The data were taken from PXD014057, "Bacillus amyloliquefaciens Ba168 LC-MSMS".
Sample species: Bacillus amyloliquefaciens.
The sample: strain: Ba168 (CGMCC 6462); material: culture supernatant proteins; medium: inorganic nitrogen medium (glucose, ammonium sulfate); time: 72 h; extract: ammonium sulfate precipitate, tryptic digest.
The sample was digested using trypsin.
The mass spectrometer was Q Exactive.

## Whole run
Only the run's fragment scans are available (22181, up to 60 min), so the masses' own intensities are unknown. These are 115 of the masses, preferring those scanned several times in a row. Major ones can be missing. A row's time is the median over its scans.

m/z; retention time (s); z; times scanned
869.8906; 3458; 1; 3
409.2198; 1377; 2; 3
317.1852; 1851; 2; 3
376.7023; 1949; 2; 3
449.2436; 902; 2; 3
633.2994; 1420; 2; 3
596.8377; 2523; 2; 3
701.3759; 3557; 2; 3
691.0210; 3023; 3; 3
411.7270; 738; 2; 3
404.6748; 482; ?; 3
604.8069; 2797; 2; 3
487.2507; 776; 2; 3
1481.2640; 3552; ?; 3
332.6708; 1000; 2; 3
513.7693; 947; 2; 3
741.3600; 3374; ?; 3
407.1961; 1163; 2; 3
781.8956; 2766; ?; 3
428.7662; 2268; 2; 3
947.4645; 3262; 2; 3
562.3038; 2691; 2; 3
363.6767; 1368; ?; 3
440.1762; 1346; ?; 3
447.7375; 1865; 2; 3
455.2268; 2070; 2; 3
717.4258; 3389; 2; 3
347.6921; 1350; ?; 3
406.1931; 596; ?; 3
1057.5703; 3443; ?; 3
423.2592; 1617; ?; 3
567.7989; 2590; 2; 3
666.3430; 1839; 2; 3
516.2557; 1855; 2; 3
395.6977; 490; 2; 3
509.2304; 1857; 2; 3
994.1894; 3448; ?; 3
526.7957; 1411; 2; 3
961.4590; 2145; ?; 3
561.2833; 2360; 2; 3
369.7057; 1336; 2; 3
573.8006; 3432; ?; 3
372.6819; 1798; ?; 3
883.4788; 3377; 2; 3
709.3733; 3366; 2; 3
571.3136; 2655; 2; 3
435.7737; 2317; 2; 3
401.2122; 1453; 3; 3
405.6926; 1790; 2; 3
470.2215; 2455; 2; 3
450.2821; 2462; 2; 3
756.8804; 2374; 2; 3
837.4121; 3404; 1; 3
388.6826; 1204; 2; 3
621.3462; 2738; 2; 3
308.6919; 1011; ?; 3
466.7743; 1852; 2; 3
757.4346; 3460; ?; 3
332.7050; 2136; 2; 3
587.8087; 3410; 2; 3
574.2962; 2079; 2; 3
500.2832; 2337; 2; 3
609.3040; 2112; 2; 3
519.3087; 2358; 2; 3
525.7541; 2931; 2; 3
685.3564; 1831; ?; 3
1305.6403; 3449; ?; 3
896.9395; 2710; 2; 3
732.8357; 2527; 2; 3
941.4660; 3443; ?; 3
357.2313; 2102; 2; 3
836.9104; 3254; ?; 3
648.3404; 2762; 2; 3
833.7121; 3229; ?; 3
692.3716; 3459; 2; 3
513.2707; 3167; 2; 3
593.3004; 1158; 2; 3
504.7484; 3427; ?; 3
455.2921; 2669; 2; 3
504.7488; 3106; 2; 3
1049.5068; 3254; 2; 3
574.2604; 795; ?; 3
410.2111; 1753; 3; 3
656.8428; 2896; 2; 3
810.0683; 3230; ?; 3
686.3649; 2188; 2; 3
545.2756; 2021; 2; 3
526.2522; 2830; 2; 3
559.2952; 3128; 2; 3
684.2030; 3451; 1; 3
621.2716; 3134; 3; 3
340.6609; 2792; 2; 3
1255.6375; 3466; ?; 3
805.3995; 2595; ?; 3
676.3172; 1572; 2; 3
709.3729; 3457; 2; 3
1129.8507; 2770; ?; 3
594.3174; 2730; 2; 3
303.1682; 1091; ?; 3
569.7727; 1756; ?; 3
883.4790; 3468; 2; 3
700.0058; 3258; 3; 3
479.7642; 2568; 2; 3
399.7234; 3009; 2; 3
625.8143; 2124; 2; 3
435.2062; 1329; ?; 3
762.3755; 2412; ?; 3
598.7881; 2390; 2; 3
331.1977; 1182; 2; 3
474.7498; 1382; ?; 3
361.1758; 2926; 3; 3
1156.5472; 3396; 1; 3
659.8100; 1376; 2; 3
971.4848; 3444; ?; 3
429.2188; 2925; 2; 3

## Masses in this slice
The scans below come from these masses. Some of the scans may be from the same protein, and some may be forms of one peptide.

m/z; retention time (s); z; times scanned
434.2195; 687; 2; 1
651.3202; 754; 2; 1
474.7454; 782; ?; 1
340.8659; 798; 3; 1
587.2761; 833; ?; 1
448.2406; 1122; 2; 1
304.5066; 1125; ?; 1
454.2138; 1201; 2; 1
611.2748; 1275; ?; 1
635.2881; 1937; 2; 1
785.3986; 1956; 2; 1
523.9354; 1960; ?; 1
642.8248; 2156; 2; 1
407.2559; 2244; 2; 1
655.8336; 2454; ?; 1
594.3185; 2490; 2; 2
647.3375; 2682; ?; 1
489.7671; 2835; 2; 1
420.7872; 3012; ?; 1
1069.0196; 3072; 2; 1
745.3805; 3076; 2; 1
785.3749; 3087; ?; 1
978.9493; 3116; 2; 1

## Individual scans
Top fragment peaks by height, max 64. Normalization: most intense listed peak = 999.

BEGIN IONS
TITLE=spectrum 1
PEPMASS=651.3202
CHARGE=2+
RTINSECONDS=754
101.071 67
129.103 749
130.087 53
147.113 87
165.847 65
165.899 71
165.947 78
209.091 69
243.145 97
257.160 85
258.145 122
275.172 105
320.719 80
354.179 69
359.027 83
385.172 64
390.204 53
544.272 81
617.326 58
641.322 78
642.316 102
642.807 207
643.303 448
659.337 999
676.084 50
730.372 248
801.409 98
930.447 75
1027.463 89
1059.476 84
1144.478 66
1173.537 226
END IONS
Best hit: KNEEAAPGTEQK [0.99]
Fragment ions:
immonium Q: 101.071
y1-H2O: 129.103
y1-NH3: 130.087
y1: 147.113
b2: 243.145
y2-H2O: 257.160
y2-NH3: 258.145
y2: 275.172
b3-H2O: 354.179
PGTE internal: 385.172
y5-H2O: 544.272
y6-H2O: 641.322
parent-H2O^2: 642.316
parent-NH3^2: 642.807
b6: 643.303
y6: 659.337
y7: 730.372
y8: 801.409
y9: 930.447
b10: 1027.463
y11: 1173.537

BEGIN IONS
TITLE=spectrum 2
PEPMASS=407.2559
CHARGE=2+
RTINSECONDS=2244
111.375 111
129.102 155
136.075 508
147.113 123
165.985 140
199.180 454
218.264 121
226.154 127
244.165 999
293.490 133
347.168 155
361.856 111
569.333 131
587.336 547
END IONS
Best hit: IIELTPK [0.95]
Fragment ions:
y1-H2O: 129.102
y1: 147.113
a2: 199.180
y2-H2O: 226.154
y2: 244.165
y5-H2O: 569.333
y5: 587.336

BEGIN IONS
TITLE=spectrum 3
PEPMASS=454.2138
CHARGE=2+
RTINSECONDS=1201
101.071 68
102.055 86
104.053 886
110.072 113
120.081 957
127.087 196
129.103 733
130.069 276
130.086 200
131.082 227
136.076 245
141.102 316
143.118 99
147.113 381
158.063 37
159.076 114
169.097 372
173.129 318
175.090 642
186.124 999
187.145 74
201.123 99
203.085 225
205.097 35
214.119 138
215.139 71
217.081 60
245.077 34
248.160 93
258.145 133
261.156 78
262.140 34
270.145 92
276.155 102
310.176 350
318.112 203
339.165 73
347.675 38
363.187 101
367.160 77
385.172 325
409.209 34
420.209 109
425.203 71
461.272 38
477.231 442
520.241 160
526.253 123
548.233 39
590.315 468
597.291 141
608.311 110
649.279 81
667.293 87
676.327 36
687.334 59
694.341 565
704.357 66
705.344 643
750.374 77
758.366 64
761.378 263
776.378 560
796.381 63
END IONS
Best hit: MADLGGSEK [0.99]
Fragment ions:
immonium E: 102.055
immonium M: 104.053
y1-H2O: 129.103
y1-NH3: 130.086
y1: 147.113
a2: 175.090
b2: 203.085
y2-H2O: 258.145
y2: 276.155
b3: 318.112
y3: 363.187
y4: 420.209
y5: 477.231
y6: 590.315
y7-H2O: 687.334
y7: 705.344
y8-H2O: 758.366
y8: 776.378

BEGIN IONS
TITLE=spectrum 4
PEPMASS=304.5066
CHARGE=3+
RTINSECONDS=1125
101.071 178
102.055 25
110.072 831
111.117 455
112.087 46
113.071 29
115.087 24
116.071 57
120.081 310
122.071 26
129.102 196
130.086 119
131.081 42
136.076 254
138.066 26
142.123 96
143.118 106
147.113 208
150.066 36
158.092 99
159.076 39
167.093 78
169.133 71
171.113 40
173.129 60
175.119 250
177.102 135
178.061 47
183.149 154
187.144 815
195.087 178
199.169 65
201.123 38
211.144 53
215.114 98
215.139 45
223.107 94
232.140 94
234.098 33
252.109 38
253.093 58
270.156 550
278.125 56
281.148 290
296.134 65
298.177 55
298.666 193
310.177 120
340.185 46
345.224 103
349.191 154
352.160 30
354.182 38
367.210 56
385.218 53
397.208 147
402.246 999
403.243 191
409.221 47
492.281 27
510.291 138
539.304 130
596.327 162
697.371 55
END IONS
Best hit: TLTGHGIGR [0.99]
Fragment ions:
immonium H: 110.072
immonium R-NH3: 112.087
TG-CO internal: 131.081
GI-CO internal: 143.118
y1-NH3: 158.092
TG internal: 159.076
GH-CO internal: 167.093
GI internal: 171.113
y1: 175.119
a2: 187.144
GH internal: 195.087
y2-NH3: 215.114
b2: 215.139
y2: 232.140
GHG internal: 252.109
y5^2: 270.156
TGH-H2O internal: 278.125
TGH internal: 296.134
b3-H2O: 298.177
y6^2: 298.666
y7-H2O^2: 340.185
y3: 345.224
y7^2: 349.191
y4-NH3: 385.218
y4: 402.246
LTGH internal: 409.221
y5: 539.304
y6: 596.327
y7: 697.371

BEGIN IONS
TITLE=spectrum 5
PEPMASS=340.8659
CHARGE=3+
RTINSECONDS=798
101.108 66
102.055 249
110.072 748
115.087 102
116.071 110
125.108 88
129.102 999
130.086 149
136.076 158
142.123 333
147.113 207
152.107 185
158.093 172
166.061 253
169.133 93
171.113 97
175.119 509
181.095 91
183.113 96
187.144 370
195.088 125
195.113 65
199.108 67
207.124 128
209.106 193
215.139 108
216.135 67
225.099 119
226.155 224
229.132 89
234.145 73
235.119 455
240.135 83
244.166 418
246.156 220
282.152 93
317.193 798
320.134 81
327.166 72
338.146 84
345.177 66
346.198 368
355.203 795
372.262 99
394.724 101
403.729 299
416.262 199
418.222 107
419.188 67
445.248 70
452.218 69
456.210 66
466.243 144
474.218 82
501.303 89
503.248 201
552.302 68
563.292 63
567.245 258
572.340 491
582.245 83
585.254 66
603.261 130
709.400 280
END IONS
Best hit: LTPHAEKPK [0.99]
Fragment ions:
immonium K: 101.108
immonium E: 102.055
immonium H: 110.072
y1-H2O: 129.102
y1-NH3: 130.086
y1: 147.113
a2: 187.144
b2: 215.139
y2-H2O: 226.155
y2: 244.166
HAE-H2O internal: 320.134
HAE internal: 338.146
y6-H2O^2: 346.198
y6^2: 355.203
y3: 372.262
y7-H2O^2: 394.724
y7^2: 403.729
y8-H2O^2: 445.248
HAEK internal: 466.243
y4: 501.303
PHAEK internal: 563.292
y5: 572.340
y6: 709.400

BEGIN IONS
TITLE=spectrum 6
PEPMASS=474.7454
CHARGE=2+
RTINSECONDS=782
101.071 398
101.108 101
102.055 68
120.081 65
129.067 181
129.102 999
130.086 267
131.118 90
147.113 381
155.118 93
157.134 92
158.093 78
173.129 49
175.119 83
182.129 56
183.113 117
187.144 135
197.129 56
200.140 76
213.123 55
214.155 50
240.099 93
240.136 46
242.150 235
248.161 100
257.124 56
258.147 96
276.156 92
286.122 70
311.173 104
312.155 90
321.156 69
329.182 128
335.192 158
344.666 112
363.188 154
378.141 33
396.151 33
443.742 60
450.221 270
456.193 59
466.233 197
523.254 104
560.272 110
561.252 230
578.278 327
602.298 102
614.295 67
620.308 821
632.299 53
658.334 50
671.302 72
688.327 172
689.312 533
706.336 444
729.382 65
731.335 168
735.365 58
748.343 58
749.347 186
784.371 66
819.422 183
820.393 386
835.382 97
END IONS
Best hit: KAEPGMSTK [0.99]
Fragment ions:
a1: 101.108
immonium E: 102.055
y1-H2O: 129.102
y1-NH3: 130.086
y1: 147.113
b2-H2O: 182.129
b2-NH3: 183.113
b2: 200.140
y2: 248.161
PGM internal: 286.122
b3-H2O: 311.173
b3-NH3: 312.155
b3: 329.182
y3: 335.192
y4: 466.233
y5: 523.254
y6-H2O: 602.298
b6: 614.295
y6: 620.308
y7-H2O: 731.335
y7: 749.347
b8-H2O: 784.371
y8: 820.393

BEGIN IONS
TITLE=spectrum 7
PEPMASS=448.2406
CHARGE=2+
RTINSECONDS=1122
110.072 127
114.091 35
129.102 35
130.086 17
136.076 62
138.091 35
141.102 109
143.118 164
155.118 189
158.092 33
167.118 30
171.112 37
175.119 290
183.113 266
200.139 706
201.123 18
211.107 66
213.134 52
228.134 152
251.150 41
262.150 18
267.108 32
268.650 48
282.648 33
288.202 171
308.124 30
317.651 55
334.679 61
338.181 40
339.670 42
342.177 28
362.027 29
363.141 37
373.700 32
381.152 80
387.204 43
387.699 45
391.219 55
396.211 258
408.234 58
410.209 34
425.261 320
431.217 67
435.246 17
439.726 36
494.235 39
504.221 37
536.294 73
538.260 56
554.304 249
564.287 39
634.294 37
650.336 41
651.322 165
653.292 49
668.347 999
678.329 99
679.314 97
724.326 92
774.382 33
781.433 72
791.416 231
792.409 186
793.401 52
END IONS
Best hit: NLNEHLR [0.99]
Fragment ions:
immonium H: 110.072
y1-NH3: 158.092
y1: 175.119
a2: 200.139
b2-NH3: 211.107
b2: 228.134
HL internal: 251.150
EH internal: 267.108
y4-H2O^2: 268.650
y2: 288.202
y5^2: 334.679
b3: 342.177
NEH-H2O internal: 363.141
NEH internal: 381.152
y6^2: 391.219
y3-NH3: 408.234
y3: 425.261
parent-NH3^2: 439.726
LNEH internal: 494.235
y4-H2O: 536.294
y4: 554.304
y5-H2O: 650.336
y5-NH3: 651.322
y5: 668.347
y6: 781.433

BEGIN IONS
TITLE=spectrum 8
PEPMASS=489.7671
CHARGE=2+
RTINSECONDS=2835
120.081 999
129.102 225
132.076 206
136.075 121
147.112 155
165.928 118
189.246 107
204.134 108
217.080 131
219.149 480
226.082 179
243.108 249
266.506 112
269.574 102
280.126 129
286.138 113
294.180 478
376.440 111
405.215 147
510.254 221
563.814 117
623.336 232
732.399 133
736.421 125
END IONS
Best hit: NQLISEFK [0.99]
Fragment ions:
immonium F: 120.081
y1-H2O: 129.102
y1: 147.112
SE internal: 217.080
b2-NH3: 226.082
b2: 243.108
y2: 294.180
y3-H2O: 405.215
y4: 510.254
y5: 623.336
y6: 736.421

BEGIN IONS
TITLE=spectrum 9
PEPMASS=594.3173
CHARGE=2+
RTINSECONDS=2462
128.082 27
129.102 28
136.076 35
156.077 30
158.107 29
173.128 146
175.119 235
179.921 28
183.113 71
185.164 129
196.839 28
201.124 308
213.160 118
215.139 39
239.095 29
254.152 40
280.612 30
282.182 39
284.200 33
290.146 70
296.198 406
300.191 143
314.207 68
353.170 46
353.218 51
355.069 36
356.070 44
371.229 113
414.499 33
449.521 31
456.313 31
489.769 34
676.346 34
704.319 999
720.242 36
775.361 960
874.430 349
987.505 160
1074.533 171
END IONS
Best hit: none found

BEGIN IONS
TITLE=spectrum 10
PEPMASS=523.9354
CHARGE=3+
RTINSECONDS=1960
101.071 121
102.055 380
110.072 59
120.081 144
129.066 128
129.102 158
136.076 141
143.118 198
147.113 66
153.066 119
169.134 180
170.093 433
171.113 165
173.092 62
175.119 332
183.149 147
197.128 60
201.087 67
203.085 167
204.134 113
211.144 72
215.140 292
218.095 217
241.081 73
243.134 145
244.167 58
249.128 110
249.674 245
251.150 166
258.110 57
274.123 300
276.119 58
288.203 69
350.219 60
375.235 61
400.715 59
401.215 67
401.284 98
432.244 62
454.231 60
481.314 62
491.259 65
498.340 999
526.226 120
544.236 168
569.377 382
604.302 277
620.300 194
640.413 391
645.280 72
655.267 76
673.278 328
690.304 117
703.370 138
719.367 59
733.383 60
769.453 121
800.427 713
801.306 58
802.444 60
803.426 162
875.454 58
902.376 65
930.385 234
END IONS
Best hit: EREEEQEAAPILR [0.99]
Fragment ions:
immonium Q: 101.071
a1: 102.055
y1: 175.119
y4^2: 249.674
y2: 288.203
y3: 401.284
y4-NH3: 481.314
y4: 498.340
b4-H2O: 526.226
b4: 544.236
y5: 569.377
y6: 640.413
a5: 645.280
b5-H2O: 655.267
b5: 673.278
y7: 769.453
b7: 930.385

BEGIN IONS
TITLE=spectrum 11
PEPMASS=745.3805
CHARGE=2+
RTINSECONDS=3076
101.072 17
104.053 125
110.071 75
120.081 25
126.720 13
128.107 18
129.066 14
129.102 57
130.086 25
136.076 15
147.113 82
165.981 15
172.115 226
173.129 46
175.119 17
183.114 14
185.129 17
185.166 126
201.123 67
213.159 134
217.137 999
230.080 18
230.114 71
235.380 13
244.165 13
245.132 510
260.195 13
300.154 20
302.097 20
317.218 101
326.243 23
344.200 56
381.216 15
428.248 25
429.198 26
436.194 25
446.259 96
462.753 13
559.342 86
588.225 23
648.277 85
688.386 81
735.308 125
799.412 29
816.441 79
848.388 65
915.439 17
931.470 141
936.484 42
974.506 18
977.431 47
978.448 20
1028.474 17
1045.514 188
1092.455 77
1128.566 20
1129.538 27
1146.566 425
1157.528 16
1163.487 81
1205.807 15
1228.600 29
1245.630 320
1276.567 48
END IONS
Best hit: MIVTNDQELEGLK [0.99]
Fragment ions:
immonium Q: 101.072
immonium M: 104.053
y1-H2O: 129.102
y1-NH3: 130.086
y1: 147.113
VT-CO internal: 173.129
VT-H2O internal: 183.114
IV-CO internal: 185.166
VT internal: 201.123
IV internal: 213.159
a2: 217.137
b2: 245.132
y2: 260.195
LEG internal: 300.154
y3: 317.218
b3: 344.200
y4-H2O: 428.248
ELEG internal: 429.198
y4: 446.259
y5: 559.342
y6: 688.386
y7-NH3: 799.412
y7: 816.441
y8: 931.470
y9: 1045.514
y10-NH3: 1129.538
y10: 1146.566
y11-NH3: 1228.600
y11: 1245.630

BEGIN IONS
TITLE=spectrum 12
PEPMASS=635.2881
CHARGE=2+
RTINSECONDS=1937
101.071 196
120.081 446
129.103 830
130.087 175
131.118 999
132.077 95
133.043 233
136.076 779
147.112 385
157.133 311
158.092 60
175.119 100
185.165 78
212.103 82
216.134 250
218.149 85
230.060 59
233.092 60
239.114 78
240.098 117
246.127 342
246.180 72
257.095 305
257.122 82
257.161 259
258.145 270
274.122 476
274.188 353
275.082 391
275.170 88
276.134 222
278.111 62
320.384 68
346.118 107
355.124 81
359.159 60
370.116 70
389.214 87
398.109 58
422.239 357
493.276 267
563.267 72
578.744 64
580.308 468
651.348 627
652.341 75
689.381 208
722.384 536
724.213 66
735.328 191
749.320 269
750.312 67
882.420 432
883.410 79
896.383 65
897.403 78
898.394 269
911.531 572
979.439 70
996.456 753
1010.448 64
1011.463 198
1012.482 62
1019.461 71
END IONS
Best hit: LC[+57.0215]NC[+57.0215]AASAFQK [0.99]
Fragment ions:
immonium Q: 101.071
immonium F: 120.081
y1-H2O: 129.103
y1-NH3: 130.087
immonium C(cam): 133.043
y1: 147.112
a2: 246.127
y2-H2O: 257.161
y2-NH3: 258.145
b2: 274.122
y2: 275.170
NC[+57.0215]A internal: 346.118
y3: 422.239
y4: 493.276
y10^2: 578.744
y5: 580.308
y6: 651.348
y7: 722.384
y8: 882.420
y9-NH3: 979.439
y9: 996.456

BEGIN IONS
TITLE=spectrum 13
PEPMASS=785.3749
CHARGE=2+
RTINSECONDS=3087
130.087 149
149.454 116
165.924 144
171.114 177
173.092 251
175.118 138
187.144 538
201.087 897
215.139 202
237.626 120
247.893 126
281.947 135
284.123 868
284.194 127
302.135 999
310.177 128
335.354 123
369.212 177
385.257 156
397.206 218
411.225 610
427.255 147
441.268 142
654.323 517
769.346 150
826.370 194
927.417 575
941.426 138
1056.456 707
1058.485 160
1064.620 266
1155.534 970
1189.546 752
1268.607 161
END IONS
Best hit: AETIVETGDGWTYK [0.99]
Fragment ions:
y1-NH3: 130.087
a2: 173.092
TI-CO internal: 187.144
b2: 201.087
TI internal: 215.139
b3-H2O: 284.123
b3: 302.135
y2: 310.177
b4-H2O: 397.206
y3: 411.225
y5: 654.323
y6: 769.346
y7: 826.370
y8: 927.417
y9: 1056.456
y10: 1155.534
y11: 1268.607

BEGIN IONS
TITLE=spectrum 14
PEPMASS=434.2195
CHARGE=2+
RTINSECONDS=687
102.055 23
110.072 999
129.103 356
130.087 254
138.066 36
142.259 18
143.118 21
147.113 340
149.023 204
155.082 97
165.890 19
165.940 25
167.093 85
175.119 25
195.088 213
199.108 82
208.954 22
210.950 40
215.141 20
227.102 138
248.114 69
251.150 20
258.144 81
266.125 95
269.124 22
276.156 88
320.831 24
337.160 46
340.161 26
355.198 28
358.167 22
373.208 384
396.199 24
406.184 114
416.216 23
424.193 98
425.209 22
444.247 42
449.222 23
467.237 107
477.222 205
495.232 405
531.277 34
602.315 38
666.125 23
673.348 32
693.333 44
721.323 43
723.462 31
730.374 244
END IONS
Best hit: HGAASAPEK [0.99]
Fragment ions:
immonium E: 102.055
immonium H: 110.072
y1-H2O: 129.103
y1-NH3: 130.087
y1: 147.113
a2: 167.093
b2: 195.088
PE-CO internal: 199.108
PE internal: 227.102
y2-H2O: 258.144
b3: 266.125
y2: 276.156
b4: 337.160
y3-H2O: 355.198
y3: 373.208
a5: 396.199
b5-H2O: 406.184
b5: 424.193
y4: 444.247
a6: 467.237
b6-H2O: 477.222
b6: 495.232
y5: 531.277
y6: 602.315
y7: 673.348
a8: 693.333
b8: 721.323
y8: 730.374

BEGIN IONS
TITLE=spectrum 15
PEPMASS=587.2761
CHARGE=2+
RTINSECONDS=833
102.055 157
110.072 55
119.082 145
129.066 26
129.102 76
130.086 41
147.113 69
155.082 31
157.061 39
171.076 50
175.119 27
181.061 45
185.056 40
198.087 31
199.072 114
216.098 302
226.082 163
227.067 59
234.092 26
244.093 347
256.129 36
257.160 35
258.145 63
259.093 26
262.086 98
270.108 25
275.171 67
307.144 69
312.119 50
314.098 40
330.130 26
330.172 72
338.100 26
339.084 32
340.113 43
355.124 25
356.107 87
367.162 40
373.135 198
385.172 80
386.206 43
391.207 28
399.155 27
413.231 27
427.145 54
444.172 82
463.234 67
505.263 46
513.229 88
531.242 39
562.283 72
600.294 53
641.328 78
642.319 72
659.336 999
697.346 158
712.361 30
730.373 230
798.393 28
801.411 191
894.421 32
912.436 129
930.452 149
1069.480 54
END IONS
Compared with scan 1, this peptide measures about 128.09 Da lighter. Shared peaks include scan 1's y1, y2, y6, y7, y8 and y9.
Best hit: NEEAAPGTEQK [0.90]
Fragment ions:
immonium E: 102.055
y1-H2O: 129.102
y1-NH3: 130.086
y1: 147.113
PG internal: 155.082
a2: 216.098
b2-H2O: 226.082
b2-NH3: 227.067
b2: 244.093
PGT internal: 256.129
y2-H2O: 257.160
y2-NH3: 258.145
EE internal: 259.093
y2: 275.171
EEA-H2O internal: 312.119
EEA internal: 330.130
y6^2: 330.172
b3-H2O: 355.124
b3-NH3: 356.107
b3: 373.135
PGTE internal: 385.172
y3-H2O: 386.206
b4-NH3: 427.145
b4: 444.172
y4: 505.263
PGTEQ internal: 513.229
y5: 562.283
y6-H2O: 641.328
y6: 659.336
y7-H2O: 712.361
y7: 730.373
y8: 801.411
y9-H2O: 912.436
y9: 930.452

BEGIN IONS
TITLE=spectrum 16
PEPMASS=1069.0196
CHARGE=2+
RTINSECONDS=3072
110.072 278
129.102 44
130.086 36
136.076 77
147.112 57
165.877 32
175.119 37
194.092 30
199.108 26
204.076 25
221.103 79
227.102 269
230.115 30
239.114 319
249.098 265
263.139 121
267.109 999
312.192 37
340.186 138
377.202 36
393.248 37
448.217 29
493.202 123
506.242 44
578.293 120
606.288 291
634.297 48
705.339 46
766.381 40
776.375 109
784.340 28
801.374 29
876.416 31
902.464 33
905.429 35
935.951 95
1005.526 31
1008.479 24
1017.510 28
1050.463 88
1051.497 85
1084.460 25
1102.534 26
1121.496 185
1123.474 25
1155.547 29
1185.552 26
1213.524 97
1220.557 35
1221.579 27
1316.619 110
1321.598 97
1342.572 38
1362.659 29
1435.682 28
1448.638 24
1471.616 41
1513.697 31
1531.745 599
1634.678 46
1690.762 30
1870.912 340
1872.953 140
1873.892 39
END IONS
Best hit: HEPEIPLTVSEEAAQETEK [0.99]
Fragment ions:
immonium H: 110.072
y1-H2O: 129.102
y1-NH3: 130.086
y1: 147.112
EP-CO internal: 199.108
EP internal: 227.102
a2: 239.114
b2-H2O: 249.098
b2: 267.109
PLT internal: 312.192
PEI internal: 340.186
y3: 377.202
b4: 493.202
y4: 506.242
a5: 578.293
b5: 606.288
y5: 634.297
y6: 705.339
y14^2: 766.381
y7: 776.375
y8: 905.429
y17^2: 935.951
y10: 1121.496
y11: 1220.557
y12: 1321.598
y14: 1531.745
y17: 1870.912

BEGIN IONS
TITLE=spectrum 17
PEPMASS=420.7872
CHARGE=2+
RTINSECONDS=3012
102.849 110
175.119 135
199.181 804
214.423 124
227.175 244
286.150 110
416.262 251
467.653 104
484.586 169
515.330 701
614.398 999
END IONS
Best hit: LLVVLQR [0.99]
Fragment ions:
y1: 175.119
a2: 199.181
b2: 227.175
y2-NH3: 286.150
y3: 416.262
y4: 515.330
y5: 614.398

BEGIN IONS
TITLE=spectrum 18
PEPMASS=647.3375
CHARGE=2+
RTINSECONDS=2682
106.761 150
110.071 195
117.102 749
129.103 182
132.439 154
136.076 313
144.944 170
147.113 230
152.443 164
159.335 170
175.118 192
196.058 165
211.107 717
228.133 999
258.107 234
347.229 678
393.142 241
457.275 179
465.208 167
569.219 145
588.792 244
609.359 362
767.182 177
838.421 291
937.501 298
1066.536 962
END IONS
Best hit: VQEVNDYVSIK [0.99]
Fragment ions:
y1-H2O: 129.103
immonium Y: 136.076
y1: 147.113
b2-NH3: 211.107
b2: 228.133
QE internal: 258.107
y3: 347.229
NDY internal: 393.142
y10-H2O^2: 588.792
y5: 609.359
y7: 838.421
y8: 937.501
y9: 1066.536

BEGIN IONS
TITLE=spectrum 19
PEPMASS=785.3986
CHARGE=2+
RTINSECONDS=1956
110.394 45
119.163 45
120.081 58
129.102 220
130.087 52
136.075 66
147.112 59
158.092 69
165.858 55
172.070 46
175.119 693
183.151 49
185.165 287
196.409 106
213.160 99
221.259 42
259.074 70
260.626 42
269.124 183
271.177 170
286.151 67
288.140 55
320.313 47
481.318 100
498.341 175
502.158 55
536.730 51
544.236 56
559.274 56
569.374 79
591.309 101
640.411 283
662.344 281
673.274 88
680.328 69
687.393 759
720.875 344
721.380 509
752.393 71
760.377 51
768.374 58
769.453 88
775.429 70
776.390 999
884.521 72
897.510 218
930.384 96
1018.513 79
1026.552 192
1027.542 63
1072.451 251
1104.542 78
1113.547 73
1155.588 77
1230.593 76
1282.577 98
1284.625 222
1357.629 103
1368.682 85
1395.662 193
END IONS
The same neutral mass as scan 10, at another charge and at about the same time. The peaks in common include scan 10's b4, b5, b7, y1, y4, y5, y6 and y7.
Best hit: EREEEQEAAPILR [0.99]
Fragment ions:
y1-NH3: 158.092
y1: 175.119
b2-NH3: 269.124
y2-NH3: 271.177
b2: 286.151
y4-NH3: 481.318
y4: 498.341
b9^2: 536.730
b4: 544.236
y5: 569.374
y6: 640.411
b5: 673.274
y12^2: 720.875
y12^2+i: 721.380
y7: 769.453
parent-H2O^2: 776.390
y8: 897.510
b7: 930.384
y9: 1026.552
b9: 1072.451
y10: 1155.588
b11: 1282.577
y11: 1284.625
b12: 1395.662

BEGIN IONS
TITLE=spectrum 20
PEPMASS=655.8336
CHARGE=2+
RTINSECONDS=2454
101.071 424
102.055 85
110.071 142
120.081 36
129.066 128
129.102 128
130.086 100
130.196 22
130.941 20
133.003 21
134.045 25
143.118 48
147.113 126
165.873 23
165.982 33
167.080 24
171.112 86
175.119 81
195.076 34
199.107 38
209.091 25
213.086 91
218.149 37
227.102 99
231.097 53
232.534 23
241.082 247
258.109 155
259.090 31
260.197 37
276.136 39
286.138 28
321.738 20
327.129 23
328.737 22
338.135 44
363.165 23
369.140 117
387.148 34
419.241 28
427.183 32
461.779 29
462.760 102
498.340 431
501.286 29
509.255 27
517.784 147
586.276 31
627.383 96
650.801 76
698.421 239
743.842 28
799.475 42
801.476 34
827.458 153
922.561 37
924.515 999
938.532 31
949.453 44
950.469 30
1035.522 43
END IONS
Best hit: EEQPEAEPLLR [0.99]
Fragment ions:
immonium Q: 101.071
a1: 102.055
y1: 175.119
PE-CO internal: 199.107
PE-H2O internal: 209.091
PE internal: 227.102
a2: 231.097
b2-H2O: 241.082
EQ internal: 258.109
b2: 259.090
b3-H2O: 369.140
b3: 387.148
PEAE internal: 427.183
y8^2: 462.760
y4: 498.340
y9-H2O^2: 517.784
y5: 627.383
y6: 698.421
y7: 827.458
y8: 924.515

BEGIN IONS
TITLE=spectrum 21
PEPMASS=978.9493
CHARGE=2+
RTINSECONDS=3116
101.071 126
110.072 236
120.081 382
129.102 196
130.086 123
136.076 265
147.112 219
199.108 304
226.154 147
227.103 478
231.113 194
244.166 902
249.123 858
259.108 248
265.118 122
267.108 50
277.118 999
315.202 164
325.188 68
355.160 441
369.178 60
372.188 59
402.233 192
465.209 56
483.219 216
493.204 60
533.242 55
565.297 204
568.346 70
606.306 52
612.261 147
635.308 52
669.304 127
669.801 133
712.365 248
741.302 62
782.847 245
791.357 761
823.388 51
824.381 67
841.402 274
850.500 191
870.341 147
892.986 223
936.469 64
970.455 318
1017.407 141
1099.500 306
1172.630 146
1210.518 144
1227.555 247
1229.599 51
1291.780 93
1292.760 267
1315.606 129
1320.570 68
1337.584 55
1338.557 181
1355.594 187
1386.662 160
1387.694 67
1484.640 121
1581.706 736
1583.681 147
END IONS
Best hit: EFVPEQQEEEFYSAPK [0.99]
Fragment ions:
immonium Q: 101.071
immonium F: 120.081
y1-H2O: 129.102
y1-NH3: 130.086
immonium Y: 136.076
y1: 147.112
PE-CO internal: 199.108
y2-H2O: 226.154
PE internal: 227.103
y2: 244.166
a2: 249.123
b2-H2O: 259.108
b2: 277.118
y3: 315.202
PEQ internal: 355.160
y4: 402.233
PEQQ internal: 483.219
y5: 565.297
PEQQE internal: 612.261
y11-H2O^2: 669.304
y11-NH3^2: 669.801
y6: 712.365
PEQQEE internal: 741.302
y13-NH3^2: 782.847
y13^2: 791.357
y7-H2O: 823.388
y7-NH3: 824.381
y7: 841.402
y8: 970.455
y9: 1099.500
y10-NH3: 1210.518
y10: 1227.555
y11-H2O: 1337.584
y11: 1355.594
y12: 1484.640
y13: 1581.706

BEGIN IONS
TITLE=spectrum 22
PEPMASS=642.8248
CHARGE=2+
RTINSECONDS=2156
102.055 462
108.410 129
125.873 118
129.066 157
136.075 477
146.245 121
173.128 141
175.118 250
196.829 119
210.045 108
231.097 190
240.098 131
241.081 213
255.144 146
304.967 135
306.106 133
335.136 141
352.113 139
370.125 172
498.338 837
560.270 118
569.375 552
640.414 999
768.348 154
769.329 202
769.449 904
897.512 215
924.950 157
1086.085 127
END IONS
Against scan 19, the neutral mass is about 285.15 Da lighter. Recurring here: scan 19's y1, y4, y5, y6, y7 and y8.
Best hit: EEEQEAAPILR [0.99]
Fragment ions:
a1: 102.055
y1: 175.118
a2: 231.097
b2-H2O: 241.081
b3-H2O: 370.125
y4: 498.338
y5: 569.375
y6: 640.414
y7: 769.449
y8: 897.512

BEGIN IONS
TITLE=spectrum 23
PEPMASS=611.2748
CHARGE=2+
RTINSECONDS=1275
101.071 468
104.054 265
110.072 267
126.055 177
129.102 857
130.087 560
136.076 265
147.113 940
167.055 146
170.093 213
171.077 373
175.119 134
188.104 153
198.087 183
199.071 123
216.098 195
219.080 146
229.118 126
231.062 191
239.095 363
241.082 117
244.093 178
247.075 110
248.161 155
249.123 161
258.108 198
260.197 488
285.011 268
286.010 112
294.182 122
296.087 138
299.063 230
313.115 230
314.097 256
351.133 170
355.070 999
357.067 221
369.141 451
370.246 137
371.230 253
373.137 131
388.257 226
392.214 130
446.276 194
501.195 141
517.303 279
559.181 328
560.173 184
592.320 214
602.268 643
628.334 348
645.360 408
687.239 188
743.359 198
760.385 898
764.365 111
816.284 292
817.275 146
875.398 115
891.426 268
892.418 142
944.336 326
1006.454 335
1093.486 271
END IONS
Best hit: QSDMDQEQLK [0.99]
Fragment ions:
a1: 101.071
immonium M: 104.054
y1-H2O: 129.102
y1-NH3: 130.087
y1: 147.113
a2: 188.104
b2-H2O: 198.087
b2-NH3: 199.071
b2: 216.098
DM-CO internal: 219.080
DQ internal: 244.093
DM internal: 247.075
QE internal: 258.108
y2: 260.197
b3-H2O: 313.115
b3-NH3: 314.097
y3-H2O: 370.246
y3-NH3: 371.230
DQE internal: 373.137
y3: 388.257
DQEQ internal: 501.195
y4: 517.303
b5-H2O: 559.181
b5-NH3: 560.173
parent-H2O^2: 602.268
y5-NH3: 628.334
y5: 645.360
b6-H2O: 687.239
y6-NH3: 743.359
y6: 760.385
b7-H2O: 816.284
b7-NH3: 817.275
y7: 891.426
b8-H2O: 944.336
y8: 1006.454
y9: 1093.486

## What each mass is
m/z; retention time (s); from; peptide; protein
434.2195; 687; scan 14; HGAASAPEK; map
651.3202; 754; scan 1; KNEEAAPGTEQK; LysM peptidoglycan-binding domain-containing protein (A0AAP3YCX2)
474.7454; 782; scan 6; KAEPGMSTK; map
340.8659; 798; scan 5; LTPHAEKPK; LysM peptidoglycan-binding domain-containing protein (A0AAP3YCX2)
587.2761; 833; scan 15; NEEAAPGTEQK; LysM peptidoglycan-binding domain-containing protein (A0AAP3YCX2)
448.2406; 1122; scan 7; NLNEHLR; rpsO
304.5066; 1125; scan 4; TLTGHGIGR; map
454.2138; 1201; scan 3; MADLGGSEK; ATP-binding cassette domain-containing protein (A0AAP3YDY3)
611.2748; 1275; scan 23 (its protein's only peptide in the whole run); QSDMDQEQLK; UPF0637 protein BKP66_02135 (A0AAP7N8Y4) (rests on one peptide)
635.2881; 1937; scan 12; LC[+57.0215]NC[+57.0215]AASAFQK; map
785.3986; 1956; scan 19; EREEEQEAAPILR; LysM peptidoglycan-binding domain-containing protein (A0AAP3YCX2)
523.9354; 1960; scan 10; EREEEQEAAPILR; LysM peptidoglycan-binding domain-containing protein (A0AAP3YCX2)
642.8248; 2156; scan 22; EEEQEAAPILR; LysM peptidoglycan-binding domain-containing protein (A0AAP3YCX2)
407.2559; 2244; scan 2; IIELTPK; ATP-binding cassette domain-containing protein (A0AAP3YDY3)
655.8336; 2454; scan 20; EEQPEAEPLLR; LysM peptidoglycan-binding domain-containing protein (A0AAP3YCX2)
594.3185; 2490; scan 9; unlabelled; -
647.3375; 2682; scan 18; VQEVNDYVSIK; LysM peptidoglycan-binding domain-containing protein (A0AAP3YCX2)
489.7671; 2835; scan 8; NQLISEFK; rpsO
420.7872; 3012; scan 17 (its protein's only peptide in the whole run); LLVVLQR; uvrA (rests on one peptide)
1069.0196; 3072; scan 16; HEPEIPLTVSEEAAQETEK; LysM peptidoglycan-binding domain-containing protein (A0AAP3YCX2)
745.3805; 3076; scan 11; MIVTNDQELEGLK; map
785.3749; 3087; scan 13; AETIVETGDGWTYK; map
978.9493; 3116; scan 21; EFVPEQQEEEFYSAPK; LysM peptidoglycan-binding domain-containing protein (A0AAP3YCX2)

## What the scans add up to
- Scans 1, 5, 10, 15, 16, 18, 19, 20, 21 and 22: 9 peptides of LysM peptidoglycan-binding domain-containing protein (PV946_03545, A0AAP3YCX2). These scans cover residues 37-47, 180-198, 305-317, 413-421, 431-441, 467-482 and 540-551 of its 626 residues.
- Scans 2 and 3: 2 peptides of ATP-binding cassette domain-containing protein (PV946_09230, A0AAP3YDY3). These scans cover residues 153-161 and 506-512 of its 539 residues.
- Scans 4, 6, 11, 12, 13 and 14: 6 peptides of Methionine aminopeptidase (map, A0AAP3YIB1). These scans cover residues 1-13, 29-37, 50-58, 122-132, 164-172 and 209-222 of its 249 residues.
- Scans 7 and 8: 2 peptides of Small ribosomal subunit protein uS15 (rpsO, A0A9Q3LHV6). These scans cover residues 9-16 and 38-44 of its 89 residues.